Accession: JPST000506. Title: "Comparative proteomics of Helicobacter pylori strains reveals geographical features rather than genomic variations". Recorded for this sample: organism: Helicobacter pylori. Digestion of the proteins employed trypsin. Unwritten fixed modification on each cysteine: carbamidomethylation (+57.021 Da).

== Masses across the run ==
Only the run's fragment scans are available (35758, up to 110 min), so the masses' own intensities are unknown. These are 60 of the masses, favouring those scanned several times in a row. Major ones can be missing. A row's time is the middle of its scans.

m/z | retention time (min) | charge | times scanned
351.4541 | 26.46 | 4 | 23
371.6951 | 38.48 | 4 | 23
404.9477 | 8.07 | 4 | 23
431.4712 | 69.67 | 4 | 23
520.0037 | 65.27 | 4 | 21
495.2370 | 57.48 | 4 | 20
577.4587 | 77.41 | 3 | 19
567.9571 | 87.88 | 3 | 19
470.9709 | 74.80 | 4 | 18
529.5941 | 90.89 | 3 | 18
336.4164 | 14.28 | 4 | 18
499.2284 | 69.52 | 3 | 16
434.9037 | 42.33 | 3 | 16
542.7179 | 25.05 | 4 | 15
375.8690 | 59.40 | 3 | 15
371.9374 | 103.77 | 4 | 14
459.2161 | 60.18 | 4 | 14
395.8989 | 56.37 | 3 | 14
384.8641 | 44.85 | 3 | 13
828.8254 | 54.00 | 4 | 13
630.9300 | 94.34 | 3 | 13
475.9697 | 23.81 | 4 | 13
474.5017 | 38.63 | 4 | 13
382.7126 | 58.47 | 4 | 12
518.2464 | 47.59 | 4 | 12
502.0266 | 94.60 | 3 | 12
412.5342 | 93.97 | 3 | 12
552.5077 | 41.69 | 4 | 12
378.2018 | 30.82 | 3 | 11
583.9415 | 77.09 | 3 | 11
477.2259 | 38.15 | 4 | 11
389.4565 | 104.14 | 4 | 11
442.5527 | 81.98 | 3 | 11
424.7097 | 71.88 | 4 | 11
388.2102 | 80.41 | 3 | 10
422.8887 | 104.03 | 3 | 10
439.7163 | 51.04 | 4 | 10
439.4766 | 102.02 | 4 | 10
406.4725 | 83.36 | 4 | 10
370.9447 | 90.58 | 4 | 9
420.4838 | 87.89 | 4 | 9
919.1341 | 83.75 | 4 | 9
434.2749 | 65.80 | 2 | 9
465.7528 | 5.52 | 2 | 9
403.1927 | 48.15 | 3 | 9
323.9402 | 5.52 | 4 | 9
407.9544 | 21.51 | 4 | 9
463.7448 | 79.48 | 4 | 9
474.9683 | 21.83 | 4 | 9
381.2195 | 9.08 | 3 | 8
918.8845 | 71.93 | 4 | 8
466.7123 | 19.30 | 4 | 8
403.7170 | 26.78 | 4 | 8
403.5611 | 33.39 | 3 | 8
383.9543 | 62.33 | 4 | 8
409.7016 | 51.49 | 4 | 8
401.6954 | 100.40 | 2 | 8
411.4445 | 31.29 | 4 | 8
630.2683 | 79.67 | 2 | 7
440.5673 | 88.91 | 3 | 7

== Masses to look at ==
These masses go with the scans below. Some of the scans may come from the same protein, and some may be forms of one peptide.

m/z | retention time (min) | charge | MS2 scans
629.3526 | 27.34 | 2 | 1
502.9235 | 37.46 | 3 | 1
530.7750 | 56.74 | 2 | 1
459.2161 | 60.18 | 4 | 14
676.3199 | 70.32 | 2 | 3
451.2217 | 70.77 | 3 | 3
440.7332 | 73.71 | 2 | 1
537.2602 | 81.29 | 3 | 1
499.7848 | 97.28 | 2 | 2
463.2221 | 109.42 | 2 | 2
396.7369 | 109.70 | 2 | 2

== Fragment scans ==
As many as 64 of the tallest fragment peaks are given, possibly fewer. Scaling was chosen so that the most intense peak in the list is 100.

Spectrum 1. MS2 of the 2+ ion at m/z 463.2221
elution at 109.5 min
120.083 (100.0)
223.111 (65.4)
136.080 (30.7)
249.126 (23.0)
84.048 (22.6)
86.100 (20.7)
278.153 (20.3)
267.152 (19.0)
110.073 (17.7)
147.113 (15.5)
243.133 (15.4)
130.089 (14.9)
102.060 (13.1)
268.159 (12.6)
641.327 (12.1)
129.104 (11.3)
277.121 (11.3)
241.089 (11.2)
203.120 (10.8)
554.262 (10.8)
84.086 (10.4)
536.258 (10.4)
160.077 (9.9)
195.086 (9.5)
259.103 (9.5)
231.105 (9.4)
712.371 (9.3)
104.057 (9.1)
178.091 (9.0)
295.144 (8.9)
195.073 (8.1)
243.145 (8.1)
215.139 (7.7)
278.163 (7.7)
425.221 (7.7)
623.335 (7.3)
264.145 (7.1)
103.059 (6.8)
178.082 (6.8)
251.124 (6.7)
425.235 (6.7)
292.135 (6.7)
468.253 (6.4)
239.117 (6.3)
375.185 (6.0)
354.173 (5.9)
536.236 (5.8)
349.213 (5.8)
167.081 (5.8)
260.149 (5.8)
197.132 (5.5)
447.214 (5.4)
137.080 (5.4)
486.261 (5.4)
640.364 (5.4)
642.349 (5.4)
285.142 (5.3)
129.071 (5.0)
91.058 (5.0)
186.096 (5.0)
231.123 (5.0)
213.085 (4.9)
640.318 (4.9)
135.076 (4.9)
Peptide call: EEIEFMK - 95%
Fragment assignments:
120.083 (100.0) = imm. F
223.111 (65.4) = ?
136.080 (30.7) = ?
249.126 (23.0) = ?
84.048 (22.6) = ?
86.100 (20.7) = ?
278.153 (20.3) = y2
267.152 (19.0) = ?
110.073 (17.7) = ?
147.113 (15.5) = y1
243.133 (15.4) = ?
130.089 (14.9) = ?
102.060 (13.1) = ?
268.159 (12.6) = ?
641.327 (12.1) = ?
129.104 (11.3) = ?
277.121 (11.3) = ?
241.089 (11.2) = ?
203.120 (10.8) = ?
554.262 (10.8) = y4
84.086 (10.4) = ?
536.258 (10.4) = y4-H2O
160.077 (9.9) = ?
195.086 (9.5) = ?
259.103 (9.5) = ?
231.105 (9.4) = ?
712.371 (9.3) = ?
104.057 (9.1) = ?
178.091 (9.0) = ?
295.144 (8.9) = ?
195.073 (8.1) = ?
243.145 (8.1) = ?
215.139 (7.7) = ?
278.163 (7.7) = ?
425.221 (7.7) = y3
623.335 (7.3) = ?
264.145 (7.1) = ?
103.059 (6.8) = ?
178.082 (6.8) = ?
251.124 (6.7) = ?
425.235 (6.7) = ?
292.135 (6.7) = ?
468.253 (6.4) = ?
239.117 (6.3) = ?
375.185 (6.0) = ?
354.173 (5.9) = b3-H2O
536.236 (5.8) = ?
349.213 (5.8) = ?
167.081 (5.8) = ?
260.149 (5.8) = ?
197.132 (5.5) = ?
447.214 (5.4) = ?
137.080 (5.4) = ?
486.261 (5.4) = ?
640.364 (5.4) = ?
642.349 (5.4) = ?
285.142 (5.3) = ?
129.071 (5.0) = ?
91.058 (5.0) = ?
186.096 (5.0) = ?
231.123 (5.0) = ?
213.085 (4.9) = ?
640.318 (4.9) = ?
135.076 (4.9) = ?

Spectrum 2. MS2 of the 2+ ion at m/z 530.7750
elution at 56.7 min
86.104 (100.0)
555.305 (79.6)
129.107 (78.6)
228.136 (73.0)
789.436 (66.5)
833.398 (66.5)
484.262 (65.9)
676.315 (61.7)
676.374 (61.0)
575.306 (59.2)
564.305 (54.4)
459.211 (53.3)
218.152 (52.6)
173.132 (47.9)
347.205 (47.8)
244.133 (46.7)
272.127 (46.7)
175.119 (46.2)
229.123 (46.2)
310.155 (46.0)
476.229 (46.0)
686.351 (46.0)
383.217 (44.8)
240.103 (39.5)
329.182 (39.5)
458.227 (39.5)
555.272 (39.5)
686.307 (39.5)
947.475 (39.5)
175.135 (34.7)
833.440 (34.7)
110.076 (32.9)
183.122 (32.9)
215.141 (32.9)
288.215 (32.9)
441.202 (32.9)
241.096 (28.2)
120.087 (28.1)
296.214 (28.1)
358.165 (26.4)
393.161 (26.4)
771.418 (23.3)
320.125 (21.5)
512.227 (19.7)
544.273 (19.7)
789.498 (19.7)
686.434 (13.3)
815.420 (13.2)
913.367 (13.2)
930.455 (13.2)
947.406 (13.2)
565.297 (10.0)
Peptide call: INFMATHAR - 99%
Fragment assignments:
86.104 (100.0) = ?
555.305 (79.6) = y5
129.107 (78.6) = ?
228.136 (73.0) = b2
789.436 (66.5) = ?
833.398 (66.5) = y7
484.262 (65.9) = y4
676.315 (61.7) = ?
676.374 (61.0) = ?
575.306 (59.2) = ?
564.305 (54.4) = ?
459.211 (53.3) = ?
218.152 (52.6) = ?
173.132 (47.9) = ?
347.205 (47.8) = a3
244.133 (46.7) = ?
272.127 (46.7) = ?
175.119 (46.2) = y1
229.123 (46.2) = ?
310.155 (46.0) = internal ATH
476.229 (46.0) = ?
686.351 (46.0) = y6
383.217 (44.8) = y3
240.103 (39.5) = ?
329.182 (39.5) = ?
458.227 (39.5) = ?
555.272 (39.5) = ?
686.307 (39.5) = ?
947.475 (39.5) = y8
175.135 (34.7) = ?
833.440 (34.7) = ?
110.076 (32.9) = ?
183.122 (32.9) = ?
215.141 (32.9) = ?
288.215 (32.9) = ?
441.202 (32.9) = ?
241.096 (28.2) = ?
120.087 (28.1) = ?
296.214 (28.1) = ?
358.165 (26.4) = ?
393.161 (26.4) = internal NFM
771.418 (23.3) = ?
320.125 (21.5) = ?
512.227 (19.7) = ?
544.273 (19.7) = ?
789.498 (19.7) = ?
686.434 (13.3) = ?
815.420 (13.2) = ?
913.367 (13.2) = ?
930.455 (13.2) = ?
947.406 (13.2) = ?
565.297 (10.0) = ?

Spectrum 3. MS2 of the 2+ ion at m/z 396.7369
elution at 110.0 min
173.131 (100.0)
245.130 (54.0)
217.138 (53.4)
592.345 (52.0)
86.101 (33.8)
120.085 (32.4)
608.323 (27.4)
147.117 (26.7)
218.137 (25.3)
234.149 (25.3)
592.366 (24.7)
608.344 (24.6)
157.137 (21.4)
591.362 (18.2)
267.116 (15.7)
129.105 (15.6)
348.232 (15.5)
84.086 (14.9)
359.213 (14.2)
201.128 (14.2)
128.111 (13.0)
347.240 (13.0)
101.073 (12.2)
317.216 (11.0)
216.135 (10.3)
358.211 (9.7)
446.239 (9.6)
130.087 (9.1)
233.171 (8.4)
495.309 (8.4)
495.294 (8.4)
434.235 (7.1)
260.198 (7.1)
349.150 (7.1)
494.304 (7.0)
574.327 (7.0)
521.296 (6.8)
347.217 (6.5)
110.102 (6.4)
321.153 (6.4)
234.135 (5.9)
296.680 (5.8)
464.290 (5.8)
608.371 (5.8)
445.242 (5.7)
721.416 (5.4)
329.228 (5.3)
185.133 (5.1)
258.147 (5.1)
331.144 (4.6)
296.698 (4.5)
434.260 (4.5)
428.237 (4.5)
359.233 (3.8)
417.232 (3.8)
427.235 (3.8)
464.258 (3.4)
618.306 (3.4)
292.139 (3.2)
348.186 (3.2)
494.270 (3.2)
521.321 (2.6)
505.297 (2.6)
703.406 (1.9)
Peptide call: ALSGFGLK - 90%
Fragment assignments:
173.131 (100.0) = ?
245.130 (54.0) = ?
217.138 (53.4) = ?
592.345 (52.0) = ?
86.101 (33.8) = ?
120.085 (32.4) = ?
608.323 (27.4) = ?
147.117 (26.7) = ?
218.137 (25.3) = ?
234.149 (25.3) = ?
592.366 (24.7) = ?
608.344 (24.6) = y6
157.137 (21.4) = ?
591.362 (18.2) = ?
267.116 (15.7) = ?
129.105 (15.6) = ?
348.232 (15.5) = ?
84.086 (14.9) = ?
359.213 (14.2) = ?
201.128 (14.2) = ?
128.111 (13.0) = ?
347.240 (13.0) = ?
101.073 (12.2) = ?
317.216 (11.0) = y3
216.135 (10.3) = ?
358.211 (9.7) = ?
446.239 (9.6) = ?
130.087 (9.1) = y1-NH3
233.171 (8.4) = ?
495.309 (8.4) = ?
495.294 (8.4) = ?
434.235 (7.1) = ?
260.198 (7.1) = y2
349.150 (7.1) = ?
494.304 (7.0) = ?
574.327 (7.0) = ?
521.296 (6.8) = ?
347.217 (6.5) = ?
110.102 (6.4) = ?
321.153 (6.4) = ?
234.135 (5.9) = ?
296.680 (5.8) = ?
464.290 (5.8) = y4
608.371 (5.8) = ?
445.242 (5.7) = ?
721.416 (5.4) = y7
329.228 (5.3) = ?
185.133 (5.1) = ?
258.147 (5.1) = ?
331.144 (4.6) = ?
296.698 (4.5) = ?
434.260 (4.5) = ?
428.237 (4.5) = ?
359.233 (3.8) = ?
417.232 (3.8) = ?
427.235 (3.8) = ?
464.258 (3.4) = ?
618.306 (3.4) = ?
292.139 (3.2) = ?
348.186 (3.2) = ?
494.270 (3.2) = ?
521.321 (2.6) = ?
505.297 (2.6) = ?
703.406 (1.9) = y7-H2O

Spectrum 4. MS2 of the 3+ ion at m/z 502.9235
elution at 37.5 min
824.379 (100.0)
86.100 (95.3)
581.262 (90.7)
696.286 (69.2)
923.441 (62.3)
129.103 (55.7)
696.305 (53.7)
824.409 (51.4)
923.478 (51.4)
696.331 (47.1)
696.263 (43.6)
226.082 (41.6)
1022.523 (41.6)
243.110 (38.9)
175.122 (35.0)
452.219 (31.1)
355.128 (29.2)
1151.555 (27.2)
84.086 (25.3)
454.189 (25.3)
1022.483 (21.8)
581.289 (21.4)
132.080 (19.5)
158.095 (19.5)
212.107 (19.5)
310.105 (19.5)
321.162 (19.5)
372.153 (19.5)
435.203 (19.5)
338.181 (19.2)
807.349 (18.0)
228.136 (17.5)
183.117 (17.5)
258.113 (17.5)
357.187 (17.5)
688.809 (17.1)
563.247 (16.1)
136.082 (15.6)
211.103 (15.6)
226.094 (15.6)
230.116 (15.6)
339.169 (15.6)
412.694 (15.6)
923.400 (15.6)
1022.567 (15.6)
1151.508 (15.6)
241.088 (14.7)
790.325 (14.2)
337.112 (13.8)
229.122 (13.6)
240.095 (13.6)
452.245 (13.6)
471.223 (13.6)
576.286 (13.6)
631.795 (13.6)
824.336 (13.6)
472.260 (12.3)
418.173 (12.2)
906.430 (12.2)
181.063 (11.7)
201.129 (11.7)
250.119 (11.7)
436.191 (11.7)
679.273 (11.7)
Peptide call: INQEVVKN[Deamidated]ENYR - 99%
Fragment assignments:
824.379 (100.0) = y6
86.100 (95.3) = ?
581.262 (90.7) = y4
696.286 (69.2) = y5
923.441 (62.3) = y7
129.103 (55.7) = ?
696.305 (53.7) = ?
824.409 (51.4) = ?
923.478 (51.4) = ?
696.331 (47.1) = ?
696.263 (43.6) = ?
226.082 (41.6) = ?
1022.523 (41.6) = y8
243.110 (38.9) = ?
175.122 (35.0) = y1
452.219 (31.1) = y3
355.128 (29.2) = ?
1151.555 (27.2) = y9
84.086 (25.3) = ?
454.189 (25.3) = ?
1022.483 (21.8) = ?
581.289 (21.4) = ?
132.080 (19.5) = ?
158.095 (19.5) = y1-NH3
212.107 (19.5) = ?
310.105 (19.5) = ?
321.162 (19.5) = y2-NH3
372.153 (19.5) = ?
435.203 (19.5) = y3-NH3
338.181 (19.2) = y2
807.349 (18.0) = y6-NH3
228.136 (17.5) = b2
183.117 (17.5) = ?
258.113 (17.5) = ?
357.187 (17.5) = ?
688.809 (17.1) = y11-NH3++
563.247 (16.1) = y4-H2O
136.082 (15.6) = ?
211.103 (15.6) = b2-NH3
226.094 (15.6) = ?
230.116 (15.6) = ?
339.169 (15.6) = b3-NH3
412.694 (15.6) = y6++
923.400 (15.6) = ?
1022.567 (15.6) = ?
1151.508 (15.6) = ?
241.088 (14.7) = ?
790.325 (14.2) = ?
337.112 (13.8) = ?
229.122 (13.6) = ?
240.095 (13.6) = ?
452.245 (13.6) = ?
471.223 (13.6) = ?
576.286 (13.6) = y9++
631.795 (13.6) = y10-NH3++
824.336 (13.6) = ?
472.260 (12.3) = ?
418.173 (12.2) = ?
906.430 (12.2) = y7-NH3
181.063 (11.7) = ?
201.129 (11.7) = ?
250.119 (11.7) = ?
436.191 (11.7) = ?
679.273 (11.7) = y5-NH3

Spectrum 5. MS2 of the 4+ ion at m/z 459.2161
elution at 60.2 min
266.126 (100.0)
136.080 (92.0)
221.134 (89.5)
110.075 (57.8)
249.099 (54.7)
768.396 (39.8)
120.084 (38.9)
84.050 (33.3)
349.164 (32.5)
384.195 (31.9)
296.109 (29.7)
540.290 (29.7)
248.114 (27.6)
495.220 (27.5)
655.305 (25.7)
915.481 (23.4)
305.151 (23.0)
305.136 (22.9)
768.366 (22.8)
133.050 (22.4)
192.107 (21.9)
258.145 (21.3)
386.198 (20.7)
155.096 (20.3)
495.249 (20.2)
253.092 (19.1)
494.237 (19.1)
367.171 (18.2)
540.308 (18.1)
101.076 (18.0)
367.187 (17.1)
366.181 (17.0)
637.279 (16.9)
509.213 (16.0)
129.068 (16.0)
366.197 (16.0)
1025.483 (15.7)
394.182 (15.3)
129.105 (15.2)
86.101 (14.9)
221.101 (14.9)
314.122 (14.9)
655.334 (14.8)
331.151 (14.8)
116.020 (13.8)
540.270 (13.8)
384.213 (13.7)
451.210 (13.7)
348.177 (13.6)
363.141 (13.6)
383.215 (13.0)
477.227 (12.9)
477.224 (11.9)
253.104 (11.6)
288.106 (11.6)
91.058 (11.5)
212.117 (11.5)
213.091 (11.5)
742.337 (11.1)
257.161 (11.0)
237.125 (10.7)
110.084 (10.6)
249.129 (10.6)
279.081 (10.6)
Peptide call: HQTQCYTFLDHQQK - 90%
Fragment assignments:
266.126 (100.0) = b2
136.080 (92.0) = ?
221.134 (89.5) = ?
110.075 (57.8) = ?
249.099 (54.7) = b2-NH3
768.396 (39.8) = y6
120.084 (38.9) = ?
84.050 (33.3) = ?
349.164 (32.5) = b3-H2O
384.195 (31.9) = ?
296.109 (29.7) = ?
540.290 (29.7) = y4
248.114 (27.6) = b2-H2O
495.220 (27.5) = ?
655.305 (25.7) = y5
915.481 (23.4) = y7
305.151 (23.0) = ?
305.136 (22.9) = ?
768.366 (22.8) = ?
133.050 (22.4) = ?
192.107 (21.9) = ?
258.145 (21.3) = y2-NH3
386.198 (20.7) = y3-NH3
155.096 (20.3) = ?
495.249 (20.2) = ?
253.092 (19.1) = ?
494.237 (19.1) = internal LDHQ
367.171 (18.2) = b3
540.308 (18.1) = ?
101.076 (18.0) = ?
367.187 (17.1) = ?
366.181 (17.0) = ?
637.279 (16.9) = ?
509.213 (16.0) = internal DHQQ
129.068 (16.0) = ?
366.197 (16.0) = ?
1025.483 (15.7) = ?
394.182 (15.3) = internal HQQ
129.105 (15.2) = ?
86.101 (14.9) = ?
221.101 (14.9) = ?
314.122 (14.9) = ?
655.334 (14.8) = ?
331.151 (14.8) = ?
116.020 (13.8) = ?
540.270 (13.8) = ?
384.213 (13.7) = ?
451.210 (13.7) = ?
348.177 (13.6) = ?
363.141 (13.6) = ?
383.215 (13.0) = ?
477.227 (12.9) = ?
477.224 (11.9) = b4-H2O
253.104 (11.6) = ?
288.106 (11.6) = ?
91.058 (11.5) = ?
212.117 (11.5) = ?
213.091 (11.5) = ?
742.337 (11.1) = ?
257.161 (11.0) = y2-H2O
237.125 (10.7) = ?
110.084 (10.6) = ?
249.129 (10.6) = ?
279.081 (10.6) = ?

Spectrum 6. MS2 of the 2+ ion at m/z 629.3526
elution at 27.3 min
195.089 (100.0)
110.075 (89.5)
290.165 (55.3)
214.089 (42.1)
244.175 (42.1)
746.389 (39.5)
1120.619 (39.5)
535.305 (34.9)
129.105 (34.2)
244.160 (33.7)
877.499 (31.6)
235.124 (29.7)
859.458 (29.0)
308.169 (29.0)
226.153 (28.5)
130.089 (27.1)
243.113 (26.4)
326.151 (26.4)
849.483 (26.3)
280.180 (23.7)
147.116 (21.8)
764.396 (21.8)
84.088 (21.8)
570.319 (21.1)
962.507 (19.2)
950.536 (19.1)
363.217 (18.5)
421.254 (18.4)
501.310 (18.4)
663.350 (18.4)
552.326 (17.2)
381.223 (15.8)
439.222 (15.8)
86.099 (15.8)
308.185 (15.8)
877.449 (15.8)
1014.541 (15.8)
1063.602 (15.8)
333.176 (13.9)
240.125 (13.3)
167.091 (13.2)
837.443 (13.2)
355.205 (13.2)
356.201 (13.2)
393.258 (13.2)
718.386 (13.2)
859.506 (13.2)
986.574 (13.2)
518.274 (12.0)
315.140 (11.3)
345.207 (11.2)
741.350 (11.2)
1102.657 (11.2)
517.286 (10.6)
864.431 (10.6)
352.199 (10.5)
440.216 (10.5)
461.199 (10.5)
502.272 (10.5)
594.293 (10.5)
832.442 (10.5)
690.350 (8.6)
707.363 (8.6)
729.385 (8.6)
Peptide call: HGILNQTLHPK - 99%
Fragment assignments:
195.089 (100.0) = b2
110.075 (89.5) = ?
290.165 (55.3) = b3-H2O
214.089 (42.1) = ?
244.175 (42.1) = ?
746.389 (39.5) = b7-H2O
1120.619 (39.5) = ?
535.305 (34.9) = b5
129.105 (34.2) = ?
244.160 (33.7) = y2
877.499 (31.6) = b8
235.124 (29.7) = ?
859.458 (29.0) = b8-H2O
308.169 (29.0) = b3
226.153 (28.5) = y2-H2O
130.089 (27.1) = ?
243.113 (26.4) = ?
326.151 (26.4) = ?
849.483 (26.3) = ?
280.180 (23.7) = a3
147.116 (21.8) = y1
764.396 (21.8) = b7
84.088 (21.8) = ?
570.319 (21.1) = ?
962.507 (19.2) = ?
950.536 (19.1) = y8
363.217 (18.5) = ?
421.254 (18.4) = b4
501.310 (18.4) = ?
663.350 (18.4) = b6
552.326 (17.2) = ?
381.223 (15.8) = y3
439.222 (15.8) = ?
86.099 (15.8) = imm. L/I
308.185 (15.8) = ?
877.449 (15.8) = ?
1014.541 (15.8) = b9
1063.602 (15.8) = y9
333.176 (13.9) = ?
240.125 (13.3) = ?
167.091 (13.2) = a2
837.443 (13.2) = y7
355.205 (13.2) = ?
356.201 (13.2) = ?
393.258 (13.2) = a4
718.386 (13.2) = ?
859.506 (13.2) = ?
986.574 (13.2) = ?
518.274 (12.0) = b5-NH3
315.140 (11.3) = ?
345.207 (11.2) = ?
741.350 (11.2) = ?
1102.657 (11.2) = y10-H2O
517.286 (10.6) = b5-H2O
864.431 (10.6) = ?
352.199 (10.5) = internal TLH
440.216 (10.5) = ?
461.199 (10.5) = ?
502.272 (10.5) = ?
594.293 (10.5) = ?
832.442 (10.5) = ?
690.350 (8.6) = ?
707.363 (8.6) = ?
729.385 (8.6) = ?

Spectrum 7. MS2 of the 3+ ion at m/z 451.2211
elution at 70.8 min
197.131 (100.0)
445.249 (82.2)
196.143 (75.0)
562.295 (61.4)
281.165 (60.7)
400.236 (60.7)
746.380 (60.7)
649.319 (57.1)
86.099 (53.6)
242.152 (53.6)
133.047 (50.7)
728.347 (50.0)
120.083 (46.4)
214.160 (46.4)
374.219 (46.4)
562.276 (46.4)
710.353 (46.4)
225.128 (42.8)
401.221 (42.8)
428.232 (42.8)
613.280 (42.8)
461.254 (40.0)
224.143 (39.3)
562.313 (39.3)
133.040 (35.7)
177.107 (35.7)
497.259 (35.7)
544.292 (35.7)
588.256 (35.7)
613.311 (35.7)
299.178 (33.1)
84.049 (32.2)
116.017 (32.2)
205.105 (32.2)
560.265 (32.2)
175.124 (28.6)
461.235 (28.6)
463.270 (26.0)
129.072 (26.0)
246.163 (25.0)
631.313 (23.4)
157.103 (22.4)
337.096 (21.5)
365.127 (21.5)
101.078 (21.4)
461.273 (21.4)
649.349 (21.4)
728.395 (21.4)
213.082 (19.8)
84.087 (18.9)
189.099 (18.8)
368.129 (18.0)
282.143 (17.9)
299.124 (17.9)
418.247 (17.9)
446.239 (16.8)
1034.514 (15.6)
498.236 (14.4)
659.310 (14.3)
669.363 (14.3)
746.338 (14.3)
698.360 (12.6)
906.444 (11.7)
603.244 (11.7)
Peptide call: QIGFCPSTSQAR - 99%
Fragment assignments:
197.131 (100.0) = ?
445.249 (82.2) = ?
196.143 (75.0) = ?
562.295 (61.4) = y5
281.165 (60.7) = b3-H2O
400.236 (60.7) = ?
746.380 (60.7) = y7
649.319 (57.1) = y6
86.099 (53.6) = imm. L/I
242.152 (53.6) = b2
133.047 (50.7) = ?
728.347 (50.0) = ?
120.083 (46.4) = imm. F
214.160 (46.4) = ?
374.219 (46.4) = y3
562.276 (46.4) = ?
710.353 (46.4) = ?
225.128 (42.8) = ?
401.221 (42.8) = ?
428.232 (42.8) = b4-H2O
613.280 (42.8) = ?
461.254 (40.0) = y4
224.143 (39.3) = b2-H2O
562.313 (39.3) = ?
133.040 (35.7) = ?
177.107 (35.7) = ?
497.259 (35.7) = ?
544.292 (35.7) = y5-H2O
588.256 (35.7) = b5-H2O
613.311 (35.7) = ?
299.178 (33.1) = ?
84.049 (32.2) = ?
116.017 (32.2) = ?
205.105 (32.2) = ?
560.265 (32.2) = ?
175.124 (28.6) = ?
461.235 (28.6) = ?
463.270 (26.0) = ?
129.072 (26.0) = ?
246.163 (25.0) = ?
631.313 (23.4) = y6-H2O
157.103 (22.4) = ?
337.096 (21.5) = ?
365.127 (21.5) = internal GFC
101.078 (21.4) = ?
461.273 (21.4) = ?
649.349 (21.4) = ?
728.395 (21.4) = ?
213.082 (19.8) = ?
84.087 (18.9) = ?
189.099 (18.8) = ?
368.129 (18.0) = ?
282.143 (17.9) = b3-NH3
299.124 (17.9) = ?
418.247 (17.9) = a4
446.239 (16.8) = b4
1034.514 (15.6) = ?
498.236 (14.4) = ?
659.310 (14.3) = ?
669.363 (14.3) = ?
746.338 (14.3) = ?
698.360 (12.6) = ?
906.444 (11.7) = ?
603.244 (11.7) = ?

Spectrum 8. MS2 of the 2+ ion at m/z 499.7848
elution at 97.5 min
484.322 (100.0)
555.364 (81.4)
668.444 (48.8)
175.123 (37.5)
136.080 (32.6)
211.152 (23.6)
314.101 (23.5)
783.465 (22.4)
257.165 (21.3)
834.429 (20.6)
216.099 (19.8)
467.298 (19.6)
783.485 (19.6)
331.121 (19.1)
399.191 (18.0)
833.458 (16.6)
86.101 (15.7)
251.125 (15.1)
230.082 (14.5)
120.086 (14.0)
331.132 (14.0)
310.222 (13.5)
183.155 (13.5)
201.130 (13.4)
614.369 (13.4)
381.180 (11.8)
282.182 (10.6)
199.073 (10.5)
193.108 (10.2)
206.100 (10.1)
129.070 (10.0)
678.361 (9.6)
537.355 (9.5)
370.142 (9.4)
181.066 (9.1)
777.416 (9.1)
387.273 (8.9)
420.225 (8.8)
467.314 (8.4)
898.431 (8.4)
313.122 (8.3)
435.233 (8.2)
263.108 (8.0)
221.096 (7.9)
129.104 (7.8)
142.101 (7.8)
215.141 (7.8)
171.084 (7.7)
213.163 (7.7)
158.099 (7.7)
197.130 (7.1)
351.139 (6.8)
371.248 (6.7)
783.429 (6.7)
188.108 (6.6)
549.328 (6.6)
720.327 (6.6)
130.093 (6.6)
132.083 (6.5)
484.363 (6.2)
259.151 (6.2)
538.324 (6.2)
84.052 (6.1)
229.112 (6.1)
Peptide call: TNDLAPLVR - 99%
Fragment assignments:
484.322 (100.0) = y4
555.364 (81.4) = y5
668.444 (48.8) = y6
175.123 (37.5) = ?
136.080 (32.6) = ?
211.152 (23.6) = ?
314.101 (23.5) = b3-NH3
783.465 (22.4) = y7
257.165 (21.3) = y2-NH3
834.429 (20.6) = ?
216.099 (19.8) = b2
467.298 (19.6) = y4-NH3
783.485 (19.6) = ?
331.121 (19.1) = b3
399.191 (18.0) = ?
833.458 (16.6) = ?
86.101 (15.7) = ?
251.125 (15.1) = ?
230.082 (14.5) = ?
120.086 (14.0) = ?
331.132 (14.0) = ?
310.222 (13.5) = ?
183.155 (13.5) = ?
201.130 (13.4) = ?
614.369 (13.4) = ?
381.180 (11.8) = ?
282.182 (10.6) = internal LAP
199.073 (10.5) = b2-NH3
193.108 (10.2) = ?
206.100 (10.1) = ?
129.070 (10.0) = ?
678.361 (9.6) = ?
537.355 (9.5) = ?
370.142 (9.4) = ?
181.066 (9.1) = ?
777.416 (9.1) = ?
387.273 (8.9) = y3
420.225 (8.8) = ?
467.314 (8.4) = ?
898.431 (8.4) = ?
313.122 (8.3) = ?
435.233 (8.2) = ?
263.108 (8.0) = ?
221.096 (7.9) = ?
129.104 (7.8) = ?
142.101 (7.8) = ?
215.141 (7.8) = ?
171.084 (7.7) = ?
213.163 (7.7) = ?
158.099 (7.7) = ?
197.130 (7.1) = ?
351.139 (6.8) = ?
371.248 (6.7) = ?
783.429 (6.7) = ?
188.108 (6.6) = ?
549.328 (6.6) = ?
720.327 (6.6) = ?
130.093 (6.6) = ?
132.083 (6.5) = ?
484.363 (6.2) = ?
259.151 (6.2) = ?
538.324 (6.2) = ?
84.052 (6.1) = ?
229.112 (6.1) = ?

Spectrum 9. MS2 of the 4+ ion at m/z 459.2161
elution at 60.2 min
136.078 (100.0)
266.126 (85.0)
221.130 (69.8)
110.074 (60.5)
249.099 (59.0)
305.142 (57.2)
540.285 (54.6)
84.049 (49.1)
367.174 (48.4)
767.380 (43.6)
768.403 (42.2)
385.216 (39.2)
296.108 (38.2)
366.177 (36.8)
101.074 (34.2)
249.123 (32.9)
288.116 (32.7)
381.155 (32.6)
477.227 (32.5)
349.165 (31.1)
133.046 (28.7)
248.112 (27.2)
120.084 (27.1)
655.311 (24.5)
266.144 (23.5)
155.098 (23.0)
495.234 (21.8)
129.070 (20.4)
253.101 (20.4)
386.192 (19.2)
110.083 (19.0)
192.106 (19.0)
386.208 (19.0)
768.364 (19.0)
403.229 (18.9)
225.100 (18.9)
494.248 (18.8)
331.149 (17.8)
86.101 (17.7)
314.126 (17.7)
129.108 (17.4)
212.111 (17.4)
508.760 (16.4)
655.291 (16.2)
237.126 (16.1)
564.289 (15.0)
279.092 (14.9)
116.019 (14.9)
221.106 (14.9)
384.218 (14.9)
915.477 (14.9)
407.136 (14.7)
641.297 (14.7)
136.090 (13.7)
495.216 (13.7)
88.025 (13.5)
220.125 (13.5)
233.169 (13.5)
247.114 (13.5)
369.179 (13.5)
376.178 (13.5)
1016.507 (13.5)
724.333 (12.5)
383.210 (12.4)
Same precursor as scan 5 and at about the same time. Shared peaks include that scan's b2, b3, y4, y5, y6 and y7.
Peptide call: HQTQCYTFLDHQQK - 99%
Fragment assignments:
136.078 (100.0) = imm. Y
266.126 (85.0) = b2
221.130 (69.8) = ?
110.074 (60.5) = imm. H
249.099 (59.0) = b2-NH3
305.142 (57.2) = ?
540.285 (54.6) = y4
84.049 (49.1) = ?
367.174 (48.4) = b3
767.380 (43.6) = ?
768.403 (42.2) = y6
385.216 (39.2) = ?
296.108 (38.2) = ?
366.177 (36.8) = internal LDH
101.074 (34.2) = ?
249.123 (32.9) = ?
288.116 (32.7) = ?
381.155 (32.6) = internal DHQ
477.227 (32.5) = b4-H2O
349.165 (31.1) = b3-H2O
133.046 (28.7) = ?
248.112 (27.2) = b2-H2O
120.084 (27.1) = ?
655.311 (24.5) = y5
266.144 (23.5) = ?
155.098 (23.0) = ?
495.234 (21.8) = b4
129.070 (20.4) = ?
253.101 (20.4) = ?
386.192 (19.2) = ?
110.083 (19.0) = ?
192.106 (19.0) = ?
386.208 (19.0) = y3-NH3
768.364 (19.0) = ?
403.229 (18.9) = y3
225.100 (18.9) = ?
494.248 (18.8) = ?
331.149 (17.8) = ?
86.101 (17.7) = ?
314.126 (17.7) = ?
129.108 (17.4) = ?
212.111 (17.4) = ?
508.760 (16.4) = y8++
655.291 (16.2) = ?
237.126 (16.1) = ?
564.289 (15.0) = ?
279.092 (14.9) = ?
116.019 (14.9) = ?
221.106 (14.9) = ?
384.218 (14.9) = ?
915.477 (14.9) = y7
407.136 (14.7) = ?
641.297 (14.7) = ?
136.090 (13.7) = ?
495.216 (13.7) = ?
88.025 (13.5) = ?
220.125 (13.5) = ?
233.169 (13.5) = ?
247.114 (13.5) = ?
369.179 (13.5) = ?
376.178 (13.5) = ?
1016.507 (13.5) = y8
724.333 (12.5) = ?
383.210 (12.4) = ?

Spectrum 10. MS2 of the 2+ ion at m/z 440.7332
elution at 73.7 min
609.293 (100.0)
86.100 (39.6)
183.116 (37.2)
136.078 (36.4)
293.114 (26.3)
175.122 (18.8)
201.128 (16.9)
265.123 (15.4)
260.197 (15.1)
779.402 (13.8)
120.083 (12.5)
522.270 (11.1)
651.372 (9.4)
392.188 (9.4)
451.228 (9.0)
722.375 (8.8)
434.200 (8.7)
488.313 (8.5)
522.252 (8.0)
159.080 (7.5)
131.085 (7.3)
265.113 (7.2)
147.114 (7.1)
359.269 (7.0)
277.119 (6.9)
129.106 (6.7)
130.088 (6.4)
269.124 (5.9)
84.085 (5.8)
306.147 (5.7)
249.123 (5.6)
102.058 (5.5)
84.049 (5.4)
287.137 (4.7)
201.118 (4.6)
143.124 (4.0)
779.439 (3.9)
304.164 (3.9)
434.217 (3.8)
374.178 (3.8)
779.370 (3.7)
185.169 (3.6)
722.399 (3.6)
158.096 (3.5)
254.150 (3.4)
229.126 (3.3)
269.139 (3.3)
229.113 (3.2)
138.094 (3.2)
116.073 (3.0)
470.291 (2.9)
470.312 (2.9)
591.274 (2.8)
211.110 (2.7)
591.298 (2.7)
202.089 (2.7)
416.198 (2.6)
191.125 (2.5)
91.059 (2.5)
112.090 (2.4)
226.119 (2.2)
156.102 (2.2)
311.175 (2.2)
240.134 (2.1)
Peptide call: TGISAFER - 99%
Fragment assignments:
609.293 (100.0) = y5
86.100 (39.6) = ?
183.116 (37.2) = ?
136.078 (36.4) = ?
293.114 (26.3) = ?
175.122 (18.8) = y1
201.128 (16.9) = ?
265.123 (15.4) = ?
260.197 (15.1) = ?
779.402 (13.8) = y7
120.083 (12.5) = imm. F
522.270 (11.1) = y4
651.372 (9.4) = ?
392.188 (9.4) = ?
451.228 (9.0) = y3
722.375 (8.8) = y6
434.200 (8.7) = y3-NH3
488.313 (8.5) = ?
522.252 (8.0) = ?
159.080 (7.5) = ?
131.085 (7.3) = ?
265.113 (7.2) = ?
147.114 (7.1) = ?
359.269 (7.0) = ?
277.119 (6.9) = ?
129.106 (6.7) = ?
130.088 (6.4) = ?
269.124 (5.9) = ?
84.085 (5.8) = ?
306.147 (5.7) = ?
249.123 (5.6) = ?
102.058 (5.5) = ?
84.049 (5.4) = ?
287.137 (4.7) = y2-NH3
201.118 (4.6) = ?
143.124 (4.0) = ?
779.439 (3.9) = ?
304.164 (3.9) = y2
434.217 (3.8) = ?
374.178 (3.8) = ?
779.370 (3.7) = ?
185.169 (3.6) = ?
722.399 (3.6) = ?
158.096 (3.5) = ?
254.150 (3.4) = b3-H2O
229.126 (3.3) = ?
269.139 (3.3) = ?
229.113 (3.2) = ?
138.094 (3.2) = ?
116.073 (3.0) = ?
470.291 (2.9) = ?
470.312 (2.9) = ?
591.274 (2.8) = ?
211.110 (2.7) = ?
591.298 (2.7) = y5-H2O
202.089 (2.7) = ?
416.198 (2.6) = ?
191.125 (2.5) = ?
91.059 (2.5) = ?
112.090 (2.4) = ?
226.119 (2.2) = ?
156.102 (2.2) = ?
311.175 (2.2) = ?
240.134 (2.1) = ?

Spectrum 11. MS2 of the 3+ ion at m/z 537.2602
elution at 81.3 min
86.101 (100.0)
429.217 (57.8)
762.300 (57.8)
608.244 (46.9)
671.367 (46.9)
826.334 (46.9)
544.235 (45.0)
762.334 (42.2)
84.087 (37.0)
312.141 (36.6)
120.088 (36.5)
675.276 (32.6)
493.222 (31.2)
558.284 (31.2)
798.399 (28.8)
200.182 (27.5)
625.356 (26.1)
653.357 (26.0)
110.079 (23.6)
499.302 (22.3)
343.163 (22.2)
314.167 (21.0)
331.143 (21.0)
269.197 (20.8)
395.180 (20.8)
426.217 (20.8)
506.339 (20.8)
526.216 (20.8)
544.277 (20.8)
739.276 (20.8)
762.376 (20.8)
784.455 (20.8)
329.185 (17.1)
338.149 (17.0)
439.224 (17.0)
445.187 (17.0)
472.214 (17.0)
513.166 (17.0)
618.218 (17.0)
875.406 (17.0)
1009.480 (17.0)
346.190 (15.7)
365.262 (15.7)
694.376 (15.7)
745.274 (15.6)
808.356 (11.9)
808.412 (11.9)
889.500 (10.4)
Peptide call: KVENSLISMDM[Oxidation]NGR - 90%
Fragment assignments:
86.101 (100.0) = ?
429.217 (57.8) = y4-CH4SO
762.300 (57.8) = ?
608.244 (46.9) = y5
671.367 (46.9) = b6
826.334 (46.9) = y7
544.235 (45.0) = ?
762.334 (42.2) = ?
84.087 (37.0) = ?
312.141 (36.6) = ?
120.088 (36.5) = ?
675.276 (32.6) = ?
493.222 (31.2) = y4
558.284 (31.2) = b5
798.399 (28.8) = ?
200.182 (27.5) = ?
625.356 (26.1) = ?
653.357 (26.0) = b6-H2O
110.079 (23.6) = ?
499.302 (22.3) = ?
343.163 (22.2) = internal VEN
314.167 (21.0) = ?
331.143 (21.0) = ?
269.197 (20.8) = ?
395.180 (20.8) = ?
426.217 (20.8) = ?
506.339 (20.8) = ?
526.216 (20.8) = ?
544.277 (20.8) = ?
739.276 (20.8) = y6
762.376 (20.8) = ?
784.455 (20.8) = b7
329.185 (17.1) = ?
338.149 (17.0) = ?
439.224 (17.0) = ?
445.187 (17.0) = ?
472.214 (17.0) = ?
513.166 (17.0) = ?
618.218 (17.0) = ?
875.406 (17.0) = y8-CH4SO
1009.480 (17.0) = ?
346.190 (15.7) = ?
365.262 (15.7) = ?
694.376 (15.7) = ?
745.274 (15.6) = ?
808.356 (11.9) = ?
808.412 (11.9) = ?
889.500 (10.4) = ?

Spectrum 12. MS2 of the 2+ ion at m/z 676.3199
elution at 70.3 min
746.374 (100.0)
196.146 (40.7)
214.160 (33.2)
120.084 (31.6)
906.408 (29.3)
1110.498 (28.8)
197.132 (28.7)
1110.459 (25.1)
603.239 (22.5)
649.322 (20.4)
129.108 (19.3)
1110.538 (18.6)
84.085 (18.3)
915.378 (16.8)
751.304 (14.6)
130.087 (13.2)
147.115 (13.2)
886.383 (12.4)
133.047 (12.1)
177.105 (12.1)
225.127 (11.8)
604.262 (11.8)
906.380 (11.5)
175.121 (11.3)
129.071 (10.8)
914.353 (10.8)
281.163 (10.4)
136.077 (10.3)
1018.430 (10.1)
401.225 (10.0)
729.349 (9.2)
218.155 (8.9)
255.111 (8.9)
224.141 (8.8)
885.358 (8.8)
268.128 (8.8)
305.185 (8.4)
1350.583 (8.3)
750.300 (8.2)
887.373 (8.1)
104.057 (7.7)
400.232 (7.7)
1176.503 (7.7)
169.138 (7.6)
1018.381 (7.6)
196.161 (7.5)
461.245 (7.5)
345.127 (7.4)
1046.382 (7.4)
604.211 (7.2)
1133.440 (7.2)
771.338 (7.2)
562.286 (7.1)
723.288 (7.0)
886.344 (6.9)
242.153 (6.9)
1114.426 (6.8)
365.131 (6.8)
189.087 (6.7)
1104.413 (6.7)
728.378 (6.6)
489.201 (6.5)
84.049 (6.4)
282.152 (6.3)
Same neutral mass as scan 7, at another charge and at about the same time. The peaks in common include scan 7's b2, y4, y5, y6 and y7.
Peptide call: QIGFCPSTSQAR - 99%
Fragment assignments:
746.374 (100.0) = y7
196.146 (40.7) = ?
214.160 (33.2) = ?
120.084 (31.6) = ?
906.408 (29.3) = y8
1110.498 (28.8) = y10
197.132 (28.7) = ?
1110.459 (25.1) = ?
603.239 (22.5) = ?
649.322 (20.4) = y6
129.108 (19.3) = ?
1110.538 (18.6) = ?
84.085 (18.3) = ?
915.378 (16.8) = ?
751.304 (14.6) = ?
130.087 (13.2) = ?
147.115 (13.2) = ?
886.383 (12.4) = ?
133.047 (12.1) = ?
177.105 (12.1) = ?
225.127 (11.8) = b2-NH3
604.262 (11.8) = ?
906.380 (11.5) = ?
175.121 (11.3) = y1
129.071 (10.8) = ?
914.353 (10.8) = ?
281.163 (10.4) = b3-H2O
136.077 (10.3) = ?
1018.430 (10.1) = ?
401.225 (10.0) = ?
729.349 (9.2) = y7-NH3
218.155 (8.9) = ?
255.111 (8.9) = ?
224.141 (8.8) = b2-H2O
885.358 (8.8) = ?
268.128 (8.8) = ?
305.185 (8.4) = ?
1350.583 (8.3) = ?
750.300 (8.2) = ?
887.373 (8.1) = ?
104.057 (7.7) = ?
400.232 (7.7) = ?
1176.503 (7.7) = ?
169.138 (7.6) = ?
1018.381 (7.6) = ?
196.161 (7.5) = ?
461.245 (7.5) = y4
345.127 (7.4) = ?
1046.382 (7.4) = ?
604.211 (7.2) = ?
1133.440 (7.2) = ?
771.338 (7.2) = ?
562.286 (7.1) = y5
723.288 (7.0) = ?
886.344 (6.9) = ?
242.153 (6.9) = b2
1114.426 (6.8) = ?
365.131 (6.8) = ?
189.087 (6.7) = ?
1104.413 (6.7) = ?
728.378 (6.6) = y7-H2O
489.201 (6.5) = ?
84.049 (6.4) = ?
282.152 (6.3) = ?

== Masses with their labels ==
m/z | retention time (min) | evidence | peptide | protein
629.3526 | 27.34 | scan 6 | HGILNQTLHPK | tyrS
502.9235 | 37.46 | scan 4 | INQEVVKN[Deamidated]ENYR | a variant or close relative of tyrS
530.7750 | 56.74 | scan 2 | INFMATHAR | ribBA
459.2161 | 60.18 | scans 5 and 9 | HQTQCYTFLDHQQK | ribBA
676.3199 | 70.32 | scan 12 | QIGFCPSTSQAR | tyrS
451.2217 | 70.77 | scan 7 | QIGFCPSTSQAR | tyrS
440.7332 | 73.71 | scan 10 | TGISAFER | ribBA
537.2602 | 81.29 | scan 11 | KVENSLISMDM[Oxidation]NGR | DUF3972 domain-containing protein (A0AAC8SAL3)
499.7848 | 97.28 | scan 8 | TNDLAPLVR | ribBA
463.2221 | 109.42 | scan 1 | EEIEFMK | DUF3972 domain-containing protein (A0AAC8SAL3)
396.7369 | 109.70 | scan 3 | ALSGFGLK | ribBA

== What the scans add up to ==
- Scans 1 and 11: 2 peptides of DUF3972 domain-containing protein (C2842_02095, A0AAC8SAL3). These scans cover residues 89-102 and 171-177 of its 196 residues.
- Scans 2, 3, 5, 8, 9 and 10: 5 peptides of 3,4-dihydroxy-2-butanone 4-phosphate synthase (ribBA, A0AAD1G3M7). These scans cover residues 45-53, 96-103, 220-233, 245-253 and 330-337 of its 344 residues.
- Scans 4, 6, 7 and 12: 3 peptides of Tyrosine--tRNA ligase (tyrS, P56417) or of its close relatives.